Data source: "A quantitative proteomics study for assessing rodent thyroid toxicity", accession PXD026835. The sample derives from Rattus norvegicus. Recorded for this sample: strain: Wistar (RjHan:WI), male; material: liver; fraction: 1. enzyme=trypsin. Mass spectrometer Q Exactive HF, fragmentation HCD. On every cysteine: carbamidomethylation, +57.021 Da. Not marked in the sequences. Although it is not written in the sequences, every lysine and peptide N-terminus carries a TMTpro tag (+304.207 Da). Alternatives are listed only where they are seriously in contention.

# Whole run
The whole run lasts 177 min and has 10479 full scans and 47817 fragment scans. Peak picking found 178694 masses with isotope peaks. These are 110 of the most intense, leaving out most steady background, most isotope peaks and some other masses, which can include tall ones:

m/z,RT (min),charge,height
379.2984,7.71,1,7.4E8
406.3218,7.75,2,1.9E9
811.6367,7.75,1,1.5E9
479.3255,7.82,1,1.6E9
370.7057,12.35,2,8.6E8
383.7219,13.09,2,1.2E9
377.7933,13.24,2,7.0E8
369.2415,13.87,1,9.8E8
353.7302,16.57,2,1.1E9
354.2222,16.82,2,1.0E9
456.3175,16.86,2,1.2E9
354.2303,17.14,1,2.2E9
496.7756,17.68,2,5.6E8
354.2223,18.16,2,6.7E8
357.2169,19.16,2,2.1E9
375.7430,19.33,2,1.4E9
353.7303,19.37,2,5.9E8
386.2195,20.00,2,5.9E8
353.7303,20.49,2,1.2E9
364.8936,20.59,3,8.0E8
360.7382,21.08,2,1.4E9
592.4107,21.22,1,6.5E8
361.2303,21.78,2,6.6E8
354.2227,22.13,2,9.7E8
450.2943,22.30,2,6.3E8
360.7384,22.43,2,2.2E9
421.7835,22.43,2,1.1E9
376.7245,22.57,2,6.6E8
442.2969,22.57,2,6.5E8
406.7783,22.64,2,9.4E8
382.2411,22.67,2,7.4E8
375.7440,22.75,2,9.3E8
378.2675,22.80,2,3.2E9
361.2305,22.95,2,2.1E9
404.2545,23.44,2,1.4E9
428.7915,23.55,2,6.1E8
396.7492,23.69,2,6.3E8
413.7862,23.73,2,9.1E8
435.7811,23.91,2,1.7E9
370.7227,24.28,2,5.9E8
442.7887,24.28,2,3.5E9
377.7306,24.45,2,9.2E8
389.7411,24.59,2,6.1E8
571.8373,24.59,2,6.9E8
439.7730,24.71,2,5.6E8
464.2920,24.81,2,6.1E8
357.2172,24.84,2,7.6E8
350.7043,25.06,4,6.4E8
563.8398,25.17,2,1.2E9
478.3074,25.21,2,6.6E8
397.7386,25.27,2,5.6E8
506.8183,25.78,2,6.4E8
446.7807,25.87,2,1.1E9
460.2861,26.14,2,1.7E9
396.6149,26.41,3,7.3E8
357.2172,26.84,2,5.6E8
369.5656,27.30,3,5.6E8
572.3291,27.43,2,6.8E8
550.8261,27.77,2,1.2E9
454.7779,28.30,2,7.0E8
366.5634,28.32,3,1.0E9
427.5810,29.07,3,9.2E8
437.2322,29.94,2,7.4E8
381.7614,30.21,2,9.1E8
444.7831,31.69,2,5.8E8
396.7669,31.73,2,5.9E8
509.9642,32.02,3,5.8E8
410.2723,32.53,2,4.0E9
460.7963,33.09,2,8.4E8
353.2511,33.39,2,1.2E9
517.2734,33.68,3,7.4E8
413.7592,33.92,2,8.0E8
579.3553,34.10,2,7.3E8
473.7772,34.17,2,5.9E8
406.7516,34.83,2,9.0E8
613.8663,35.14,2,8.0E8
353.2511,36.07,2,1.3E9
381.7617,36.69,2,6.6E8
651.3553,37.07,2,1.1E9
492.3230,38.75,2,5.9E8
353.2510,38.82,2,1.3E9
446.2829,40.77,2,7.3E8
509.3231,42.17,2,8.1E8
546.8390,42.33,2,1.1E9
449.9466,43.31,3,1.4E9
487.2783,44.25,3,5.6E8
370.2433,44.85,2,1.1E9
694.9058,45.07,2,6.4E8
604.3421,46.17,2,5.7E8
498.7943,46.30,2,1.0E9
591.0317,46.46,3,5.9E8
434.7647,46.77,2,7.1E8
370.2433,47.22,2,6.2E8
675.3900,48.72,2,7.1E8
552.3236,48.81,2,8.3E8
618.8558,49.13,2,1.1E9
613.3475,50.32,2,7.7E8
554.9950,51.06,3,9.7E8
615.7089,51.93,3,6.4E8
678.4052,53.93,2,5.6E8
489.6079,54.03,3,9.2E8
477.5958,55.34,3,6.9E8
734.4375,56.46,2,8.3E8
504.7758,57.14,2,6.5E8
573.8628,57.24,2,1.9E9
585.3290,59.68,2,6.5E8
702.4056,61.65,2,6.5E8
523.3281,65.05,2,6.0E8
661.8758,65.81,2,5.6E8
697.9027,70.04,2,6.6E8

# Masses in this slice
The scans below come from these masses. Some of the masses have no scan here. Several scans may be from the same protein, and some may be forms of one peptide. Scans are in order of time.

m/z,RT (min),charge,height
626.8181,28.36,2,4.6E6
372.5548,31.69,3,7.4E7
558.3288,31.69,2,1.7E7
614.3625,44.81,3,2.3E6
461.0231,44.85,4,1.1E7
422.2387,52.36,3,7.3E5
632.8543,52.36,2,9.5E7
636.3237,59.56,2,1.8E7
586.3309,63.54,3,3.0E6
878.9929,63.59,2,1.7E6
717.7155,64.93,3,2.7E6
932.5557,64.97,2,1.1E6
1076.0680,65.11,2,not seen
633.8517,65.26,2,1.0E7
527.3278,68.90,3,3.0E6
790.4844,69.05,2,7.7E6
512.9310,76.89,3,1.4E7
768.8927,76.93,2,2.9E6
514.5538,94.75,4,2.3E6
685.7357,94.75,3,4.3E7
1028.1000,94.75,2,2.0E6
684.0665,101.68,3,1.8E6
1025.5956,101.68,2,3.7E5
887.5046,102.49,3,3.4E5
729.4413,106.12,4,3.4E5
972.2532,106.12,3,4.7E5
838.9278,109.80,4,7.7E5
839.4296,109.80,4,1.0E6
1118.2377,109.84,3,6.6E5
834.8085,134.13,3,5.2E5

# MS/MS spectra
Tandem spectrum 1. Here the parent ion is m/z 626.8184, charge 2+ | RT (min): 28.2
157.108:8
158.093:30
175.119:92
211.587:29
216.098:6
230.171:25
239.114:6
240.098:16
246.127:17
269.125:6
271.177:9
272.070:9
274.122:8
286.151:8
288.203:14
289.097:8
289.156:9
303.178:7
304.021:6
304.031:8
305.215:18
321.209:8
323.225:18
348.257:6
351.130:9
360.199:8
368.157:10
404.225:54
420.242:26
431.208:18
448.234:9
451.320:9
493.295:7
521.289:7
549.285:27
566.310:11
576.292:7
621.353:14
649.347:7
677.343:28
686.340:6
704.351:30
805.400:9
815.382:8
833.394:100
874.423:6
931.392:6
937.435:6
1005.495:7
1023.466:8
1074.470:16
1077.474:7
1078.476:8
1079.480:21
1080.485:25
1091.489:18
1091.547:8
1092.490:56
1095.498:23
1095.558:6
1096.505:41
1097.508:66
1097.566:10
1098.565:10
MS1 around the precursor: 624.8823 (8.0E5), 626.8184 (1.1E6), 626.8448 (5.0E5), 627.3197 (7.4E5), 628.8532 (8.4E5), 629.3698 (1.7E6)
Fragment matches: 175.119 = y1 +R; 288.203 = y2 +L; 448.234 = y3 +C; 576.292 = y4 +Q; 704.351 = y5 +Q; 833.394 = y6 +E; 420.242 = b1 +D; 549.285 = b2 +E; 677.343 = b3 +Q; 805.400 = b4 +Q; 157.108 = y1-H2O; 158.093 = y1-NH3; 271.177 = y2-NH3; 431.208 = y3-NH3; 815.382 = y6-H2O; 521.289 = a2; 649.347 = a3; 305.215 = cleaved tag
Best hit: DEQQCLR (confident, 99%)

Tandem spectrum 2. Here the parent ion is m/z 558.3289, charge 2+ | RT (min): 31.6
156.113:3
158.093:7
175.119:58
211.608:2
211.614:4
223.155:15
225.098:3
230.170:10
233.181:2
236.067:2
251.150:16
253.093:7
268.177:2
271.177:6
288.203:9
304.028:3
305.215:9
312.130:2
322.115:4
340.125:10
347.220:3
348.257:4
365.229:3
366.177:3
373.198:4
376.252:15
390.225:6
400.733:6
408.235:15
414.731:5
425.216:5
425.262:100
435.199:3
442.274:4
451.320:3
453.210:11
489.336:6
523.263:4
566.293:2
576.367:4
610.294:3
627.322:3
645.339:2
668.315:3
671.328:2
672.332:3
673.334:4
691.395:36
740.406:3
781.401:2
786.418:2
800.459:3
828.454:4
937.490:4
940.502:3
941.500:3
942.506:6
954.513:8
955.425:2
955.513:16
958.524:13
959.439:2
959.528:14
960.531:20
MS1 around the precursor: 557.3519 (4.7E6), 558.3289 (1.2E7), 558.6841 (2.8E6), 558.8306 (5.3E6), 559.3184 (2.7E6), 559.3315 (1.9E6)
Fragment matches: 175.119 = y1 +R; 288.203 = y2 +I; 425.262 = y3 +H; 627.322 = y5 +SD; 740.406 = y6 +I; 376.252 = b1 +A; 489.336 = b2 +I; 576.367 = b3 +S; 691.395 = b4 +D; 828.454 = b5 +H; 414.731 = b5++; 158.093 = y1-NH3; 271.177 = y2-NH3; 408.235 = y3-NH3; 523.263 = y4-NH3; 610.294 = y5-NH3; 348.257 = a1; 800.459 = a5; 223.155 = int. HI-CO; 225.098 = int. DH-CO; 251.150 = int. HI; 253.093 = int. DH; 322.115 = int. SDH-H2O; 340.125 = int. SDH; 366.177 = int. DHI; 453.210 = int. ISDH; 305.215 = cleaved tag
Best hit: AISDHIR (confident, 99%)

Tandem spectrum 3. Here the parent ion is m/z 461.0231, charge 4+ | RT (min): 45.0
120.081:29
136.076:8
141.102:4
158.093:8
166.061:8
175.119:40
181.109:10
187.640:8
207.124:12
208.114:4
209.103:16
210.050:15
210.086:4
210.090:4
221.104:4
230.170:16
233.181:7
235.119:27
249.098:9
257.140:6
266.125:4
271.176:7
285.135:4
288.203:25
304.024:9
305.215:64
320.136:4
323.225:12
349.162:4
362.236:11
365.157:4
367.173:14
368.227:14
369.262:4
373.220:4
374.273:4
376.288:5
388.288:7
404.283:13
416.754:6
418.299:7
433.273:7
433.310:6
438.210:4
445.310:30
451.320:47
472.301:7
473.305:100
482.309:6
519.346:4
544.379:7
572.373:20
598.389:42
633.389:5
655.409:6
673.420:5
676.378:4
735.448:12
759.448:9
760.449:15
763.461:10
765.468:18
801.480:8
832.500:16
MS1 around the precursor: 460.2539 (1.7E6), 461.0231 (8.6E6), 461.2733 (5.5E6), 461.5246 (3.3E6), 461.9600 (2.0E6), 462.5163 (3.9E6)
Fragment matches: 451.320 = y1 +K; 598.389 = y2 +F; 735.448 = y3 +H; 368.227 = y3++; 832.500 = y4 +P; 416.754 = y4++; 473.305 = b2 +PA; 572.373 = b3 +V; 673.420 = b4 +T; 801.480 = b5 +Q; 433.310 = y1-H2O; 676.378 = y9-NH3++; 655.409 = b4-H2O; 374.273 = a1; 445.310 = a2; 544.379 = a3; 181.109 = int. HA-CO; 207.124 = int. PH-CO; 209.103 = int. HA; 235.119 = int. PH; 257.140 = int. HF-CO; 266.125 = int. QH; 285.135 = int. HF; 349.162 = int. TQH-H2O; 367.173 = int. TQH; 438.210 = int. TQHA; 120.081 = imm F; 305.215 = cleaved tag
Best hit: PAVTQHAPHFK (confident, 99%)

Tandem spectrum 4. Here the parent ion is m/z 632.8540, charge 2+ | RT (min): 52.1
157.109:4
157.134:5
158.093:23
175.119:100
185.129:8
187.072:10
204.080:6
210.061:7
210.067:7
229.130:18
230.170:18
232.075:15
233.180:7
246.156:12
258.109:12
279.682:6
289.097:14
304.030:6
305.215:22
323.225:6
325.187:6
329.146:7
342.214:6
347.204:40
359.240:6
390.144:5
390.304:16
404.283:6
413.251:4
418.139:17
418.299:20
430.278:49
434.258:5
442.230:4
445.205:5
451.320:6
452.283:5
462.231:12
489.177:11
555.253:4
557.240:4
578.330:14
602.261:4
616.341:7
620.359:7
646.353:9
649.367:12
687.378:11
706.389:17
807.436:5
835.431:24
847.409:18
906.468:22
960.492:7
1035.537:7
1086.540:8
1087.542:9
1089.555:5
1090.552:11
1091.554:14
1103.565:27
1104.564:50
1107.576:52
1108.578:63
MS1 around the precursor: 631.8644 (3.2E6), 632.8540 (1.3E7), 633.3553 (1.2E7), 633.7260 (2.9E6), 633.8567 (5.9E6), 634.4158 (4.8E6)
Fragment matches: 175.119 = y1 +R; 246.156 = y2 +A; 359.240 = y3 +L; 430.278 = y4 +A; 616.341 = y6 +GE; 687.378 = y7 +A; 847.409 = y8 +C; 418.299 = b1 +I; 578.330 = b2 +C; 649.367 = b3 +A; 706.389 = b4 +G; 835.431 = b5 +E; 906.468 = b6 +A; 157.109 = y1-H2O; 158.093 = y1-NH3; 229.130 = y2-NH3; 342.214 = y3-NH3; 413.251 = y4-NH3; 390.304 = a1; 807.436 = a5; 258.109 = int. AGE; 289.097 = int. CAG; 329.146 = int. AGEA; 418.139 = int. CAGE; 305.215 = cleaved tag
Best hit: ICAGEALAR (confident, 99%)

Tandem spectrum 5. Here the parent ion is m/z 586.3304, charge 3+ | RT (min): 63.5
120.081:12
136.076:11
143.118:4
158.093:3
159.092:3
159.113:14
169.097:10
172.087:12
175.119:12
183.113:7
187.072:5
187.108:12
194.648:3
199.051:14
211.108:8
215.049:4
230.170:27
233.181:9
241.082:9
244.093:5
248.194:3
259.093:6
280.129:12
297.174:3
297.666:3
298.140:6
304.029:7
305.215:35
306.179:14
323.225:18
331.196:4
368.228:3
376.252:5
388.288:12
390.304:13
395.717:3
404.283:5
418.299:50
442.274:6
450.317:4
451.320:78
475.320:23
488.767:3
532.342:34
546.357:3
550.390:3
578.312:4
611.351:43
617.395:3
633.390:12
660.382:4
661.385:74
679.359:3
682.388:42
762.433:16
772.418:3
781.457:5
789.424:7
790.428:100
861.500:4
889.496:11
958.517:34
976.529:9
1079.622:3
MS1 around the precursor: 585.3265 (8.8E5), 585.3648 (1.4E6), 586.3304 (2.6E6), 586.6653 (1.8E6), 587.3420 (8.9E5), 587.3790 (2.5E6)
Fragment matches: 451.320 = y1 +K; 611.351 = y2 +C; 306.179 = y2++; 682.388 = y3 +A; 781.457 = y4 +V; 418.299 = b1 +L; 475.320 = b2 +G; 532.342 = b3 +G; 661.385 = b4 +E; 790.428 = b5 +E; 889.496 = b6 +V; 976.529 = b7 +S; 297.666 = y2-NH3++; 772.418 = b5-H2O; 958.517 = b7-H2O; 390.304 = a1; 633.390 = a4; 762.433 = a5; 861.500 = a6; 159.113 = int. VS-CO; 169.097 = int. VS-H2O; 187.072 = int. GE; 187.108 = int. VS; 241.082 = int. EE-H2O; 244.093 = int. GGE; 259.093 = int. EE; 305.215 = cleaved tag
Best hit: LGGEEVSVACK (confident, 99%)

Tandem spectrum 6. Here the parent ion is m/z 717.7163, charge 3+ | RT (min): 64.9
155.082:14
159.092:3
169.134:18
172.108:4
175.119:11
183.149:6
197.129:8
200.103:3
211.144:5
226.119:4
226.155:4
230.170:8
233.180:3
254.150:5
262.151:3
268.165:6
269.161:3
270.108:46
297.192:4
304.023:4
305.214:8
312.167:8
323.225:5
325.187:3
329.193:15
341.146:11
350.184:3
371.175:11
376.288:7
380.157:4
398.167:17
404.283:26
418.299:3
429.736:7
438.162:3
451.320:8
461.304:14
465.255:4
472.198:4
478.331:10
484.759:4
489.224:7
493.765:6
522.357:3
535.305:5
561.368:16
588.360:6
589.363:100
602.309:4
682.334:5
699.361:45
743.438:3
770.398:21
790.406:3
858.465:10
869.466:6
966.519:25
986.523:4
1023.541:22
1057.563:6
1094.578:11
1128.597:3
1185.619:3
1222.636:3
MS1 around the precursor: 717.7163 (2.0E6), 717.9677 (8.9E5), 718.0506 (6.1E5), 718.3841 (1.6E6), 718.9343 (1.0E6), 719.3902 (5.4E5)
Fragment matches: 175.119 = y1 +R; 329.193 = y3 +PG; 489.224 = y4 +C; 602.309 = y5 +L; 699.361 = y6 +P; 350.184 = y6++; 770.398 = y7 +A; 869.466 = y8 +V; 966.519 = y9 +P; 1023.541 = y10 +G; 1094.578 = y11 +A; 1222.636 = y13 +GA; 404.283 = b1 +V; 461.304 = b2 +G; 589.363 = b3 +Q; 743.438 = b5 +PG; 858.465 = b6 +D; 986.523 = b8 +AG; 1057.563 = b9 +A; 1128.597 = b10 +A; 1185.619 = b11 +G; 312.167 = y3-NH3; 472.198 = y4-NH3; 682.334 = y6-NH3; 376.288 = a1; 561.368 = a3; 155.082 = int. PG; 169.134 = int. PV-CO; 183.149 = int. PL-CO; 197.129 = int. PV; 200.103 = int. AGA; 211.144 = int. PL; 226.119 = int. QP; 254.150 = int. GPV; 268.165 = int. PVA; 270.108 = int. PGD; 325.187 = int. AGPV; 341.146 = int. PGDA; 371.175 = int. PLC; 398.167 = int. QPGD; 305.214 = cleaved tag
Best hit: VGQPGDAGAAGPVAPLCPGR (confident, 99%)

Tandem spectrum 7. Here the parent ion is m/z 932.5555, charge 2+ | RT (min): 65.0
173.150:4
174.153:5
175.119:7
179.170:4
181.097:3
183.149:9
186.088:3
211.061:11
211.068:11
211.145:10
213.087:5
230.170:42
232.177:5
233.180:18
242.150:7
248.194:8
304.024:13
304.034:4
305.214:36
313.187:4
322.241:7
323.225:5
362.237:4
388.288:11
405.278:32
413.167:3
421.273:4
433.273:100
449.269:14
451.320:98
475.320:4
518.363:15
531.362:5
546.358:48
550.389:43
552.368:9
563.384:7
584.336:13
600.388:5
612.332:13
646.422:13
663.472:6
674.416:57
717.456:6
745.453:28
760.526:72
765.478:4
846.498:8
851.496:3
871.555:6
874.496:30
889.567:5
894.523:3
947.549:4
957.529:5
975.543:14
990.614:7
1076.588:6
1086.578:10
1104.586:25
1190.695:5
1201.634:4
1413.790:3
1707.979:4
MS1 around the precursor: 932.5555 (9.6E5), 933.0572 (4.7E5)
Fragment matches: 451.320 = y1 +K; 550.389 = y2 +V; 663.472 = y3 +I; 760.526 = y4 +P; 889.567 = y5 +E; 990.614 = y6 +T; 1190.695 = y8 +AE; 433.273 = b1 +Q; 546.358 = b2 +L; 674.416 = b3 +Q; 745.453 = b4 +A; 874.496 = b5 +E; 975.543 = b6 +T; 1104.586 = b7 +E; 1201.634 = b8 +P; 1413.790 = b10 +IV; 871.555 = y5-H2O; 957.529 = b6-H2O; 1086.578 = b7-H2O; 405.278 = a1; 518.363 = a2; 646.422 = a3; 717.456 = a4; 846.498 = a5; 947.549 = a6; 1076.588 = a7; 183.149 = int. PI-CO; 211.145 = int. PI; 242.150 = int. LQ; 313.187 = int. LQA; 305.214 = cleaved tag
Best hit: QLQAETEPIVK (confident, 99%)

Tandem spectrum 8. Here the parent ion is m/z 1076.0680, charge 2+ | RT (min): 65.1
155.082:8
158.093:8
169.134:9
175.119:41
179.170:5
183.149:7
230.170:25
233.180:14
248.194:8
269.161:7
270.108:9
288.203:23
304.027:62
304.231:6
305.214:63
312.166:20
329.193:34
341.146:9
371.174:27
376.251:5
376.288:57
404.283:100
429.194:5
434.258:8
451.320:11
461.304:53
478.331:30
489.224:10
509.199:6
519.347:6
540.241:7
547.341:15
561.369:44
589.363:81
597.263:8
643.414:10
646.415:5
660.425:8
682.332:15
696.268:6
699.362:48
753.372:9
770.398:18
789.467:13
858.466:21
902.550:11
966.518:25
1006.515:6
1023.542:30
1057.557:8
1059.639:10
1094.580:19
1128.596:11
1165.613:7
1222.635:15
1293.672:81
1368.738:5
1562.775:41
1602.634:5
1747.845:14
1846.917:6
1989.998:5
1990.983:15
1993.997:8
The same neutral mass as scan 6, at another charge and at about the same time. Recurring here: that scan's y3, y4, y6, y7, y9, y10, y11 and y13.
Fragment matches: 175.119 = y1 +R; 329.193 = y3 +PG; 489.224 = y4 +C; 699.362 = y6 +PL; 770.398 = y7 +A; 966.518 = y9 +PV; 1023.542 = y10 +G; 1094.580 = y11 +A; 1165.613 = y12 +A; 1222.635 = y13 +G; 1293.672 = y14 +A; 1562.775 = y17 +PGD; 1747.845 = y19 +GQ; 404.283 = b1 +V; 461.304 = b2 +G; 589.363 = b3 +Q; 858.466 = b6 +PGD; 1057.557 = b9 +AGA; 1128.596 = b10 +A; 158.093 = y1-NH3; 312.166 = y3-NH3; 682.332 = y6-NH3; 753.372 = y7-NH3; 1006.515 = y10-NH3; 376.288 = a1; 561.369 = a3; 155.082 = int. PG; 270.108 = int. PGD; 341.146 = int. PGDA; 371.174 = int. PLC; 305.214 = cleaved tag
Best hit: VGQPGDAGAAGPVAPLCPGR (confident, 99%)

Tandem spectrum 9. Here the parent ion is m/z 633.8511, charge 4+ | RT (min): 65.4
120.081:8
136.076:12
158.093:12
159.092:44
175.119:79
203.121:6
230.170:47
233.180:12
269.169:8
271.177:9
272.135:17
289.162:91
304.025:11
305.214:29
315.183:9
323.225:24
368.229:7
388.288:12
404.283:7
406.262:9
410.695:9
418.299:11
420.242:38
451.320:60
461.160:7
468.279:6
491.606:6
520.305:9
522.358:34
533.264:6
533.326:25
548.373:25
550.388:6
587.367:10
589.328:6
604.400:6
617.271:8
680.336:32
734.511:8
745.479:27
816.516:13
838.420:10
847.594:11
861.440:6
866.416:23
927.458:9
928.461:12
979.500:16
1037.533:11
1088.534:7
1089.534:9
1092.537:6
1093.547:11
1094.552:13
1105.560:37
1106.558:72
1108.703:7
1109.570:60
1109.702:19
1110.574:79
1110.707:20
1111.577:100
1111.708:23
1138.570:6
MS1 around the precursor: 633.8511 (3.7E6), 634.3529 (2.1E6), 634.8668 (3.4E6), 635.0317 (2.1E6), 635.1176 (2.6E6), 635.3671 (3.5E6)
Fragment matches: no assignments
Best hit: not identified

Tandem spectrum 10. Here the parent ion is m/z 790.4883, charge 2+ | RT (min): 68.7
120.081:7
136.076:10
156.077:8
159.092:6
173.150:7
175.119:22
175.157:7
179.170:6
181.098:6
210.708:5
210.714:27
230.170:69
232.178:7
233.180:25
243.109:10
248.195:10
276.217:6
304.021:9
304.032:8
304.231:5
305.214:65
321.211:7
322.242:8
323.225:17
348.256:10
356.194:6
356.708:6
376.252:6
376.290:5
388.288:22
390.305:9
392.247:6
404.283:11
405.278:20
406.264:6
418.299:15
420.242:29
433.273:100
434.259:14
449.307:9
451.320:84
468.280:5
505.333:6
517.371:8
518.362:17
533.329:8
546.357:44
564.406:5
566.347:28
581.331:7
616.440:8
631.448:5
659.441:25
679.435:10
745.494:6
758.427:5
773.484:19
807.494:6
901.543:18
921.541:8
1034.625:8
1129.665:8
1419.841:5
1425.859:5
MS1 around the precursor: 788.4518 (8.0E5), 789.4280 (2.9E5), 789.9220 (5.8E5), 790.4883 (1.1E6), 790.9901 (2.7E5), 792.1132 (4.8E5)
Fragment matches: 451.320 = y1 +K; 566.347 = y2 +D; 679.435 = y3 +I; 807.494 = y4 +Q; 921.541 = y5 +N; 1034.625 = y6 +L; 433.273 = b1 +Q; 546.357 = b2 +I; 659.441 = b3 +L; 773.484 = b4 +N; 901.543 = b5 +Q; 1129.665 = b7 +ID; 405.278 = a1; 518.362 = a2; 631.448 = a3; 745.494 = a4; 243.109 = int. NQ; 356.194 = int. LNQ; 305.214 = cleaved tag
Best hit: QILNQIDK (confident, 99%)

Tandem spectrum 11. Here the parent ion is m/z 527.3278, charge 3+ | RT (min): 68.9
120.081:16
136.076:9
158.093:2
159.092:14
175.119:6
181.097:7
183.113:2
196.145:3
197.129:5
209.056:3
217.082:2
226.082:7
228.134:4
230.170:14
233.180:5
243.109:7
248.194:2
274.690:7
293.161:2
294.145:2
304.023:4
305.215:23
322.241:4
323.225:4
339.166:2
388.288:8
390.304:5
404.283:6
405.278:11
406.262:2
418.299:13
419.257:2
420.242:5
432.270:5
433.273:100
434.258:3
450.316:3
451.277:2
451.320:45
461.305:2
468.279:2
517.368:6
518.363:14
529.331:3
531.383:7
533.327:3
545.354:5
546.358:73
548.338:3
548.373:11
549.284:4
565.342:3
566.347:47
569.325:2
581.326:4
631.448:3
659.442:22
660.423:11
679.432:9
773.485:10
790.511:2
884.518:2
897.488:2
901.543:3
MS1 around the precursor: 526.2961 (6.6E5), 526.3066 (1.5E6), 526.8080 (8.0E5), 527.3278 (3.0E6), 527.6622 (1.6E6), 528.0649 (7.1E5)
The same neutral mass as scan 10, at another charge and at about the same time. Recurring here: scan 10's b1, b2, b3, b4, b5, y1, y2 and y3.
Fragment matches: 451.320 = y1 +K; 566.347 = y2 +D; 679.432 = y3 +I; 433.273 = b1 +Q; 546.358 = b2 +I; 659.442 = b3 +L; 773.485 = b4 +N; 901.543 = b5 +Q; 548.338 = y2-H2O; 529.331 = b2-NH3; 884.518 = b5-NH3; 405.278 = a1; 518.363 = a2; 631.448 = a3; 228.134 = int. LN; 243.109 = int. NQ; 305.215 = cleaved tag
Best hit: QILNQIDK (confident, 99%)

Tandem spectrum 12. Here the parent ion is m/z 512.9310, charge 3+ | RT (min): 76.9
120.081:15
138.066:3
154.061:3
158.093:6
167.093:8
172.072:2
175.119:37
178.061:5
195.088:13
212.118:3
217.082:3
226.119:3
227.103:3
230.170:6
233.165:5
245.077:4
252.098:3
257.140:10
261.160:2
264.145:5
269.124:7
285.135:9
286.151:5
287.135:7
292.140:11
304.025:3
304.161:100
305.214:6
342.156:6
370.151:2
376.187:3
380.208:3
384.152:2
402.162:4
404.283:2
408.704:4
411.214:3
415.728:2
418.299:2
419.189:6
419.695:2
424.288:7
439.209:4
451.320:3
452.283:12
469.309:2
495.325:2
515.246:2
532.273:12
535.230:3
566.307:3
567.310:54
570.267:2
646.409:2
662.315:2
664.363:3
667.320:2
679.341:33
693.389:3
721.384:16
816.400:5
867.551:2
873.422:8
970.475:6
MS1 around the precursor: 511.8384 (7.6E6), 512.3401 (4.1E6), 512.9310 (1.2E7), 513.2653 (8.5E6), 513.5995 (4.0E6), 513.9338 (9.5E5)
Fragment matches: 175.119 = y1 +R; 304.161 = y2 +E; 419.189 = y3 +D; 532.273 = y4 +L; 679.341 = y5 +F; 816.400 = y6 +H; 408.704 = y6++; 873.422 = y7 +G; 970.475 = y8 +P; 452.283 = b1 +F; 567.310 = b2 +D; 664.363 = b3 +P; 721.384 = b4 +G; 158.093 = y1-NH3; 286.151 = y2-H2O; 287.135 = y2-NH3; 402.162 = y3-NH3; 515.246 = y4-NH3; 662.315 = y5-NH3; 424.288 = a1; 693.389 = a4; 167.093 = int. GH-CO; 195.088 = int. GH; 217.082 = int. DE-CO; 233.165 = int. FL-CO; 245.077 = int. DE; 257.140 = int. HF-CO; 261.160 = int. FL; 285.135 = int. HF; 292.140 = int. PGH; 342.156 = int. GHF; 376.187 = int. FLD; 439.209 = int. PGHF; 667.320 = int. PGHFLD; 120.081 = imm F; 305.214 = cleaved tag
Best hit: FDPGHFLDER (confident, 99%)

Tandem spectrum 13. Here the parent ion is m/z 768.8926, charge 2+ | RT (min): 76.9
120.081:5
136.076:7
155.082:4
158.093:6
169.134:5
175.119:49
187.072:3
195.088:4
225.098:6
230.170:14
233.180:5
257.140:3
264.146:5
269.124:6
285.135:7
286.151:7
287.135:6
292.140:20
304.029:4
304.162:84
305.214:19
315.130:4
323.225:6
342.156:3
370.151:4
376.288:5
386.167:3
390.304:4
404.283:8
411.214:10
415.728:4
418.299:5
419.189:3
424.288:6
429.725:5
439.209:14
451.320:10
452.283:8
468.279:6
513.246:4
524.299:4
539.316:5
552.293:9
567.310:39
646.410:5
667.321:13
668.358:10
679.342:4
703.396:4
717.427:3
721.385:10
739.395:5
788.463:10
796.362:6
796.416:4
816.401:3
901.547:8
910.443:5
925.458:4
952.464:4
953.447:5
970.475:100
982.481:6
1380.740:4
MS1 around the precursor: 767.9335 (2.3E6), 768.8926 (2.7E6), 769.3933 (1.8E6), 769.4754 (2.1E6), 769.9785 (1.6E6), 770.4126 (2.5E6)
The same neutral mass as scan 12, at another charge and at about the same time. The peaks in common include scan 12's b2, b4, y1, y2, y3, y5, y6 and y8.
Fragment matches: 175.119 = y1 +R; 304.162 = y2 +E; 419.189 = y3 +D; 679.342 = y5 +FL; 816.401 = y6 +H; 970.475 = y8 +PG; 452.283 = b1 +F; 567.310 = b2 +D; 721.385 = b4 +PG; 429.725 = b5++ +H; 158.093 = y1-NH3; 286.151 = y2-H2O; 287.135 = y2-NH3; 952.464 = y8-H2O; 953.447 = y8-NH3; 424.288 = a1; 539.316 = a2; 155.082 = int. PG; 195.088 = int. GH; 257.140 = int. HF-CO; 285.135 = int. HF; 292.140 = int. PGH; 342.156 = int. GHF; 439.209 = int. PGHF; 513.246 = int. HFLD; 552.293 = int. PGHFL; 667.321 = int. PGHFLD; 120.081 = imm F; 305.214 = cleaved tag
Best hit: FDPGHFLDER (confident, 99%)
Another precursor seems to contribute: YAEAGEGPVSHLATTVLQR, 3+, precursor 768.42. Ions: 668.358 = b3; 717.427 = y6; 739.395 = b4; 788.463 = y7; 796.416 = b5; 901.547 = y8; 925.458 = b6; 982.481 = b7

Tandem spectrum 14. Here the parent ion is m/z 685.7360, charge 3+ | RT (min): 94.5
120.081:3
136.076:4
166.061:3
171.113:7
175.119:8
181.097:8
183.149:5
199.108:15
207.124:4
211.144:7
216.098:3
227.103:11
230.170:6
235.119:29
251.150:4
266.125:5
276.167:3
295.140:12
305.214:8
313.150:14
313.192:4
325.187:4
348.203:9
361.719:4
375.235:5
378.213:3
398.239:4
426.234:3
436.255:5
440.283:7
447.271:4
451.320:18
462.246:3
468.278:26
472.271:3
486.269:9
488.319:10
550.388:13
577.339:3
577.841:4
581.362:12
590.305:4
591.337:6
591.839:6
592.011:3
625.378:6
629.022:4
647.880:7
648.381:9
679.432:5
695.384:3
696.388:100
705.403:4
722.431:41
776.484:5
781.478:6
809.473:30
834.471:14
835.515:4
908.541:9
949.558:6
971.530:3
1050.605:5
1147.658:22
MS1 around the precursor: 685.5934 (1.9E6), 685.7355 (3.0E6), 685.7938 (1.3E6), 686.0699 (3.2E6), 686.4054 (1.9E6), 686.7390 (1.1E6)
Fragment matches: 175.119 = y1 +R; 276.167 = y2 +T; 375.235 = y3 +V; 488.319 = y4 +L; 625.378 = y5 +H; 313.192 = y5++; 722.431 = y6 +P; 361.719 = y6++; 835.515 = y7 +L; 949.558 = y8 +N; 1050.605 = y9 +T; 1147.658 = y10 +P; 468.278 = b1 +Y; 581.362 = b2 +I; 696.388 = b3 +D; 809.473 = b4 +L; 908.541 = b5 +V; 705.403 = y6-NH3; 440.283 = a1; 781.478 = a4; 171.113 = int. PT-CO; 181.097 = int. PT-H2O; 183.149 = int. LP-CO; 199.108 = int. PT; 207.124 = int. PH-CO; 211.144 = int. LP; 216.098 = int. TN; 235.119 = int. PH; 251.150 = int. HL; 295.140 = int. PTN-H2O; 313.150 = int. PTN; 325.187 = int. NLP; 348.203 = int. LPH; 426.234 = int. PTNL; 447.271 = int. PHLV; 462.246 = int. NLPH; 136.076 = imm Y; 305.214 = cleaved tag
Best hit: YIDLVPTNLPHLVTR (confident, 99%)

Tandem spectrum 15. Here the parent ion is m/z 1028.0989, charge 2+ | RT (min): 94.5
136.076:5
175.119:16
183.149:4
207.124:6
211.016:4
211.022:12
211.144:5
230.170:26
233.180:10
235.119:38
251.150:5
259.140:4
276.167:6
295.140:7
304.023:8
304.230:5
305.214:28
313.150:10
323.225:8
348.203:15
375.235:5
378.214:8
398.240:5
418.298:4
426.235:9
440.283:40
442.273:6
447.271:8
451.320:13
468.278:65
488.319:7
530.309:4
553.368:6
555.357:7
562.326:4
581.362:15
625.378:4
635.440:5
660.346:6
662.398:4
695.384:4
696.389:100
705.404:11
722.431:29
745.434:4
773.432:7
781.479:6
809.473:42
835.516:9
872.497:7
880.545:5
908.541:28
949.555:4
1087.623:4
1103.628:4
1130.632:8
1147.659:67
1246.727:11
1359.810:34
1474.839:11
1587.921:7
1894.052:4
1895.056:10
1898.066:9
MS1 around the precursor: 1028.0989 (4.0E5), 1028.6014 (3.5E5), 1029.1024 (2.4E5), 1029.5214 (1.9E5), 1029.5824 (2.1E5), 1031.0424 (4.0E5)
Same neutral mass as scan 14, in a different charge state and at about the same time. Shared peaks include scan 14's y2, y3, y4, y5, y6, y7, y8 and y10.
Fragment matches: 175.119 = y1 +R; 276.167 = y2 +T; 375.235 = y3 +V; 488.319 = y4 +L; 625.378 = y5 +H; 722.431 = y6 +P; 835.516 = y7 +L; 949.555 = y8 +N; 1147.659 = y10 +PT; 1246.727 = y11 +V; 1359.810 = y12 +L; 1474.839 = y13 +D; 1587.921 = y14 +I; 468.278 = b1 +Y; 581.362 = b2 +I; 696.389 = b3 +D; 809.473 = b4 +L; 908.541 = b5 +V; 259.140 = y2-NH3; 705.404 = y6-NH3; 1130.632 = y10-NH3; 440.283 = a1; 553.368 = a2; 781.479 = a4; 880.545 = a5; 183.149 = int. LP-CO; 207.124 = int. PH-CO; 211.144 = int. LP; 235.119 = int. PH; 251.150 = int. HL; 295.140 = int. PTN-H2O; 313.150 = int. PTN; 348.203 = int. LPH; 426.235 = int. PTNL; 447.271 = int. PHLV; 660.346 = int. PTNLPH; 136.076 = imm Y; 305.214 = cleaved tag
Best hit: YIDLVPTNLPHLVTR (confident, 99%)

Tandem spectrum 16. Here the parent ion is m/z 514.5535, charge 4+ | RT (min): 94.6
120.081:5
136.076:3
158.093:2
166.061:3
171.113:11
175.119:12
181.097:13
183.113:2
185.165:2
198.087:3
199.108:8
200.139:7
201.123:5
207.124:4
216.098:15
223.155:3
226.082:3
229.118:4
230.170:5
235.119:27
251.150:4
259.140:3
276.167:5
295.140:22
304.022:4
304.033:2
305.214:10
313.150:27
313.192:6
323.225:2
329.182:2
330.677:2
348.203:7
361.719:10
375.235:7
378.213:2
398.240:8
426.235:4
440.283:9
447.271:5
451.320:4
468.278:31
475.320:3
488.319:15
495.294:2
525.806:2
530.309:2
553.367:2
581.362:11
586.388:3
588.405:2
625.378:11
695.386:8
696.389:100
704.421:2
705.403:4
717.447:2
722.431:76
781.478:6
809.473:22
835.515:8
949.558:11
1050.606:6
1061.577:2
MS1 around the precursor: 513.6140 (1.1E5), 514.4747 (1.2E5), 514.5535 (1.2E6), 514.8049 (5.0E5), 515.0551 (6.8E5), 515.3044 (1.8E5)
The same neutral mass as scan 14, in a different charge state and at about the same time. Recurring here: that scan's y4, y5, y5++, y6, y6++, y7, y8 and y9.
Fragment matches: 175.119 = y1 +R; 276.167 = y2 +T; 375.235 = y3 +V; 488.319 = y4 +L; 625.378 = y5 +H; 313.192 = y5++; 722.431 = y6 +P; 361.719 = y6++; 835.515 = y7 +L; 949.558 = y8 +N; 1050.606 = y9 +T; 525.806 = y9++; 468.278 = b1 +Y; 581.362 = b2 +I; 696.389 = b3 +D; 809.473 = b4 +L; 158.093 = y1-NH3; 259.140 = y2-NH3; 704.421 = y6-H2O; 705.403 = y6-NH3; 440.283 = a1; 553.367 = a2; 781.478 = a4; 171.113 = int. PT-CO; 181.097 = int. PT-H2O; 183.113 = int. VT-H2O; 198.087 = int. TN-H2O; 199.108 = int. PT; 201.123 = int. VT; 207.124 = int. PH-CO; 216.098 = int. TN; 223.155 = int. HL-CO; 229.118 = int. ID; 235.119 = int. PH; 251.150 = int. HL; 295.140 = int. PTN-H2O; 313.150 = int. PTN; 329.182 = int. TNL; 348.203 = int. LPH; 426.235 = int. PTNL; 447.271 = int. PHLV; 136.076 = imm Y; 305.214 = cleaved tag
Best hit: YIDLVPTNLPHLVTR (confident, 99%)

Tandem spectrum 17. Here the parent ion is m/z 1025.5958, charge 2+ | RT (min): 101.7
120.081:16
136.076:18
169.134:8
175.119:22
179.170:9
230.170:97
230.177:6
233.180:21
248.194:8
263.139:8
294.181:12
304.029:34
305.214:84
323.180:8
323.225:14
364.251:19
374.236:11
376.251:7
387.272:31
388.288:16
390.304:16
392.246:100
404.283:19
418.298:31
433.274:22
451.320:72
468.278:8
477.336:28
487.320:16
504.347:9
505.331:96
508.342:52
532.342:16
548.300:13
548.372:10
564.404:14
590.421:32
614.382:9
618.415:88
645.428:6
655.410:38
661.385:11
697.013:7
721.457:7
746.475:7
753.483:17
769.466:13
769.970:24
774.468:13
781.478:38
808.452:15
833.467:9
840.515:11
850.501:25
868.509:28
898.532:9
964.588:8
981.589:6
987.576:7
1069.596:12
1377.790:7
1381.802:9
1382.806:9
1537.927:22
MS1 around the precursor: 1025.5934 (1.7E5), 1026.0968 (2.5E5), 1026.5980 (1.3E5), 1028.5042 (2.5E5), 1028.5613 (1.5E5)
Fragment matches: 451.320 = y1 +K; 508.342 = y2 +G; 655.410 = y3 +F; 898.532 = y6 +GSV; 1069.596 = y8 +GN; 392.246 = b1 +S; 505.331 = b2 +L; 618.415 = b3 +L; 781.478 = b4 +Y; 868.509 = b5 +S; 981.589 = b6 +I; 487.320 = b2-H2O; 850.501 = b5-H2O; 364.251 = a1; 477.336 = a2; 590.421 = a3; 753.483 = a4; 840.515 = a5; 120.081 = imm F; 136.076 = imm Y; 305.214 = cleaved tag
Best hit: SLLYSIGNGSVFGK (confident, 99%)

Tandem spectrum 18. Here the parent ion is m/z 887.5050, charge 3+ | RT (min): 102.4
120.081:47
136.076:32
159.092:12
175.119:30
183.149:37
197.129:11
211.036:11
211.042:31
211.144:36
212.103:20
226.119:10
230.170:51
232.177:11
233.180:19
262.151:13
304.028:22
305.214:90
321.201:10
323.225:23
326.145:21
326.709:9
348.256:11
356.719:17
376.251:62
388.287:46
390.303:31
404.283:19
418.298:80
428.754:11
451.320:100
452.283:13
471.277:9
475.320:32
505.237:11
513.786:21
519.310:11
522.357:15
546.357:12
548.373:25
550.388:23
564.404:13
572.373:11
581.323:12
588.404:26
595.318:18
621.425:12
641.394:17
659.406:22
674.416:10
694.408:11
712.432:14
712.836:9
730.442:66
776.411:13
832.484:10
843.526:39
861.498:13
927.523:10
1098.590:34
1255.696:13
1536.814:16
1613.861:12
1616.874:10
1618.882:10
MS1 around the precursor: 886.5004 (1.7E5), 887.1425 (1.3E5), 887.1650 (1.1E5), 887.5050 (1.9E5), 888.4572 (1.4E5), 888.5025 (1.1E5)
Fragment matches: 175.119 = y1 +R; 262.151 = y2 +S; 505.237 = y5 +GGE; 927.523 = y9; 1098.590 = y12 +GGG; 1536.814 = y16; 376.251 = b1 +A; 572.373 = b3 +PV; 659.406 = b4 +S; 730.442 = b5 +A; 843.526 = b6 +L; 641.394 = b4-H2O; 712.432 = b5-H2O; 348.256 = a1; 212.103 = int. GGP; 326.145 = int. PNN; 305.214 = cleaved tag
Best hit: APVSALPLAPNNLGGGPIVLGGESR (probable, 90%)

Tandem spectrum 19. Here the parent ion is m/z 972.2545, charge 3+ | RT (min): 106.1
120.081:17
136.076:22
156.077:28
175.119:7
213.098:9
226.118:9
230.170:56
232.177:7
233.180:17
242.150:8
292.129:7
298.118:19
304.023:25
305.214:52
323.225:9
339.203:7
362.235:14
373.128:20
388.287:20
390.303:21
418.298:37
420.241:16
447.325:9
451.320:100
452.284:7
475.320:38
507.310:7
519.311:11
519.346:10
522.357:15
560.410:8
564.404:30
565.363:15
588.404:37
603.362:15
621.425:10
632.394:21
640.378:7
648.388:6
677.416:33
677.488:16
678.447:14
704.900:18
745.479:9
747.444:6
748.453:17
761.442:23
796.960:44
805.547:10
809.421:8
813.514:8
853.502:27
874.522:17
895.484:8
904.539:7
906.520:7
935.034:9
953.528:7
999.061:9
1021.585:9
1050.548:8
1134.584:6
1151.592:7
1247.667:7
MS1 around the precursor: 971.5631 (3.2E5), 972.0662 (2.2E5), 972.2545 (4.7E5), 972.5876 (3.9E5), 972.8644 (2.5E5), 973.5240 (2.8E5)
Fragment matches: 451.320 = y1 +K; 564.404 = y2 +L; 677.488 = y3 +L; 805.547 = y4 +Q; 418.298 = b1 +L; 640.378 = b6++; 704.900 = b7++ +E; 761.442 = b8++ +L; 796.960 = b9++ +A; 853.502 = b10++ +L; 935.034 = b11++ +Y; 999.061 = b12++ +Q; 390.303 = a1; 519.346 = a2; 136.076 = imm Y; 305.214 = cleaved tag
Best hit: LENGKEELALYQIQLLK (confident, 99%)

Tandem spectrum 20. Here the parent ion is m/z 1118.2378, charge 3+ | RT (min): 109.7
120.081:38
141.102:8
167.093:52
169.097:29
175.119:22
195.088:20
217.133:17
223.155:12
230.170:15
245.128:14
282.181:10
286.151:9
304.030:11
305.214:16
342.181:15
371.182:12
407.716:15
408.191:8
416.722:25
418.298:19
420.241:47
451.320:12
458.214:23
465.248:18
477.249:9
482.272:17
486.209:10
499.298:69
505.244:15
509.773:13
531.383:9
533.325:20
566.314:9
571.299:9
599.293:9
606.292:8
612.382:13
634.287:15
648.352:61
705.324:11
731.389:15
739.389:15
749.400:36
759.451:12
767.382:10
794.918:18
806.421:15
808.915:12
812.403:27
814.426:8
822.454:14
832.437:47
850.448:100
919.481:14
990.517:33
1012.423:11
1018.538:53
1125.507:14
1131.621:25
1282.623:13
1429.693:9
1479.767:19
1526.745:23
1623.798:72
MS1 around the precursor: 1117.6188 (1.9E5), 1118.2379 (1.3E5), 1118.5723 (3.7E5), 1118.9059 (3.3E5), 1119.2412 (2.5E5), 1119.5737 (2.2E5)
Fragment matches: 175.119 = y1 +R; 499.298 = y4 +PVQ; 612.382 = y5 +I; 759.451 = y6 +F; 919.481 = y7 +C; 990.517 = y8 +A; 1282.623 = y10 +YE; 1429.693 = y11 +F; 1526.745 = y12 +P; 1623.798 = y13 +P; 812.403 = y13++; 420.241 = b1 +D; 533.325 = b2 +I; 648.352 = b3 +D; 749.400 = b4 +T; 850.448 = b5 +T; 1018.538 = b7 +PA; 1131.621 = b8 +I; 1479.767 = b12; 808.915 = b13++ +H; 286.151 = y2-NH3; 482.272 = y4-NH3; 731.389 = b4-H2O; 832.437 = b5-H2O; 822.454 = a5; 141.102 = int. PA-CO; 167.093 = int. GH-CO; 169.097 = int. PA; 195.088 = int. GH; 217.133 = int. PF-CO; 245.128 = int. PF; 282.181 = int. PAI; 342.181 = int. PPF; 408.191 = int. PFY; 505.244 = int. PPFY; 634.287 = int. PPFYE; 705.324 = int. PPFYEA; 120.081 = imm F; 305.214 = cleaved tag
Best hit: DIDTTPAISGFGHLPPFYEACFIPVQR (confident, 99%)

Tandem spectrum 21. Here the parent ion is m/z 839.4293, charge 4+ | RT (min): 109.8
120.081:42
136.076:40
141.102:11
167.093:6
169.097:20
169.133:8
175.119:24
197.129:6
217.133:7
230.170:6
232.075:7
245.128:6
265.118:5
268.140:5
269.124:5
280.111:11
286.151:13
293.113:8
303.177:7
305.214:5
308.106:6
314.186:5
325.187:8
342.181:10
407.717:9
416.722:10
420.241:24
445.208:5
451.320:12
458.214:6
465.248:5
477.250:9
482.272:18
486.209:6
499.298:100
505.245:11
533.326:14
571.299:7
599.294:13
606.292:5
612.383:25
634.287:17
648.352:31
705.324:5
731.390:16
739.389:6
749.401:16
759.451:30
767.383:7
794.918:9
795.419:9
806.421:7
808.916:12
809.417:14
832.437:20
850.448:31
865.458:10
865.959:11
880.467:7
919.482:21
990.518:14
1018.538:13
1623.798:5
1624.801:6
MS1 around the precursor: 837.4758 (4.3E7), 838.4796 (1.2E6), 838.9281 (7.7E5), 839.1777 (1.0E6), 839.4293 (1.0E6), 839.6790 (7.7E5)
Fragment matches: 175.119 = y1 +R; 303.177 = y2 +Q; 499.298 = y4 +PV; 612.383 = y5 +I; 759.451 = y6 +F; 919.482 = y7 +C; 990.518 = y8 +A; 1623.798 = y13; 420.241 = b1 +D; 533.326 = b2 +I; 648.352 = b3 +D; 749.401 = b4 +T; 850.448 = b5 +T; 1018.538 = b7 +PA; 808.916 = b13++; 865.458 = b14++ +L; 286.151 = y2-NH3; 482.272 = y4-NH3; 731.390 = b4-H2O; 832.437 = b5-H2O; 141.102 = int. PA-CO; 169.097 = int. PA; 169.133 = int. PV-CO; 197.129 = int. PV; 217.133 = int. PF-CO; 232.075 = int. AC; 245.128 = int. PF; 265.118 = int. YE-CO; 280.111 = int. CF-CO; 293.113 = int. YE; 308.106 = int. CF; 325.187 = int. PVQ; 342.181 = int. PPF; 505.245 = int. PPFY; 634.287 = int. PPFYE; 705.324 = int. PPFYEA; 120.081 = imm F; 136.076 = imm Y; 305.214 = cleaved tag; 809.417 = b13++ M+1; 865.959 = b14++ M+1; 1624.801 = y13 M+1
Best hit: DIDTTPAISGFGHLPPFYEACFIPVQR at M+2 (confident, 99%)

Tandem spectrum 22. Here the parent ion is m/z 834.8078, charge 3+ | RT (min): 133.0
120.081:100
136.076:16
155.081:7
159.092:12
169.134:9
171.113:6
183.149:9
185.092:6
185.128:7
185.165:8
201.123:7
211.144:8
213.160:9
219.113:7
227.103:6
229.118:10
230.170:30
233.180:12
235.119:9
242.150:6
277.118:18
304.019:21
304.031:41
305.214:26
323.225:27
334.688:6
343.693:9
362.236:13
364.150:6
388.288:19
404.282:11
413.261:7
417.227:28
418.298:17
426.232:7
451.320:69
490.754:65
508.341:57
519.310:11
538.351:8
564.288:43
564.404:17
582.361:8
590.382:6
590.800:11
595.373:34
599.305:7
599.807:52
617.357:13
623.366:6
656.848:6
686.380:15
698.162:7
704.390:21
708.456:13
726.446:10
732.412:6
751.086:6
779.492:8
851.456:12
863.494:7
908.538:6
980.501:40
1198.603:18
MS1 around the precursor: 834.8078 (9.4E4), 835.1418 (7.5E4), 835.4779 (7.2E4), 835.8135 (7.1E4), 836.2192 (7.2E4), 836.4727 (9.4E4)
Fragment matches: 451.320 = y1 +K; 508.341 = y2 +G; 595.373 = y3 +S; 708.456 = y4 +L; 779.492 = y5 +A; 908.538 = y6 +E; 362.236 = b1 +G; 617.357 = b4 +PGT; 704.390 = b5 +S; 851.456 = b6 +F; 980.501 = b7 +E; 1198.603 = b9 +FA; 686.380 = b5-H2O; 364.150 = int. SFE; 120.081 = imm F; 305.214 = cleaved tag
Best hit: GPGTSFEFALAIVEALSGK (confident, 99%)

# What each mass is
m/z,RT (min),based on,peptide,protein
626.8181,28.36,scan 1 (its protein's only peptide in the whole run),DEQQCLR,Tm7sf2 (rests on one peptide)
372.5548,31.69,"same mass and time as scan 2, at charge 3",AISDHIR,Mdh1
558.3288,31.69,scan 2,AISDHIR,Mdh1
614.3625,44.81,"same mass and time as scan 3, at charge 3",PAVTQHAPHFK,Prdx3
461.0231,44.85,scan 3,PAVTQHAPHFK,Prdx3
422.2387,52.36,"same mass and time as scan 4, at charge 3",ICAGEALAR,Cyp2c11
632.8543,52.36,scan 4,ICAGEALAR,Cyp2c11
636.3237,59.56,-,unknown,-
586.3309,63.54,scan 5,LGGEEVSVACK,Ahsg
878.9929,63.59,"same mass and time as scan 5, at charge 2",LGGEEVSVACK,Ahsg
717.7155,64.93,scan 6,VGQPGDAGAAGPVAPLCPGR,Ahsg
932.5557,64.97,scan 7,QLQAETEPIVK,Eif3e
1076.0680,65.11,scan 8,VGQPGDAGAAGPVAPLCPGR,Ahsg
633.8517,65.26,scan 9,unknown,-
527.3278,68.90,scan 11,QILNQIDK,Ahsg
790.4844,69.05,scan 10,QILNQIDK,Ahsg
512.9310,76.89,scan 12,FDPGHFLDER,Cyp2c11
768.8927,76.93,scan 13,FDPGHFLDER,Cyp2c11
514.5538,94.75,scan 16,YIDLVPTNLPHLVTR,Cyp2c11
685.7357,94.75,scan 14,YIDLVPTNLPHLVTR,Cyp2c11
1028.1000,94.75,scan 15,YIDLVPTNLPHLVTR,Cyp2c11
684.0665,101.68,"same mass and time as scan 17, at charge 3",SLLYSIGNGSVFGK,Mdh1
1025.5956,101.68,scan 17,SLLYSIGNGSVFGK,Mdh1
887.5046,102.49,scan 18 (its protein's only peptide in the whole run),APVSALPLAPNNLGGGPIVLGGESR,Stx5 (rests on one peptide)
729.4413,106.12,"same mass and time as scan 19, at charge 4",LENGKEELALYQIQLLK,Coasy
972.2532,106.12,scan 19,LENGKEELALYQIQLLK,Coasy
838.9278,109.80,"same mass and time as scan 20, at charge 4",DIDTTPAISGFGHLPPFYEACFIPVQR,Cyp2c11
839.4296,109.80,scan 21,DIDTTPAISGFGHLPPFYEACFIPVQR at M+2,Cyp2c11
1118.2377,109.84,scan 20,DIDTTPAISGFGHLPPFYEACFIPVQR,Cyp2c11
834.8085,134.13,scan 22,GPGTSFEFALAIVEALSGK,Park7

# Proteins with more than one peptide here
- Scans 2 and 17: 2 peptides of Malate dehydrogenase, cytoplasmic (Mdh1, O88989). These scans cover residues 19-32 and 249-255 of its 334 residues.
- Scans 4, 12, 13, 14, 15, 16, 20 and 21: 4 peptides of Cytochrome P450 2C11 (Cyp2c11, P08683). These scans cover residues 358-372, 407-416, 434-442 and 466-492 of its 500 residues.
- Scans 5, 6, 8, 10 and 11: 3 peptides of Alpha-2-HS-glycoprotein (Ahsg, P24090). These scans cover residues 58-65, 238-248 and 327-346 of its 352 residues.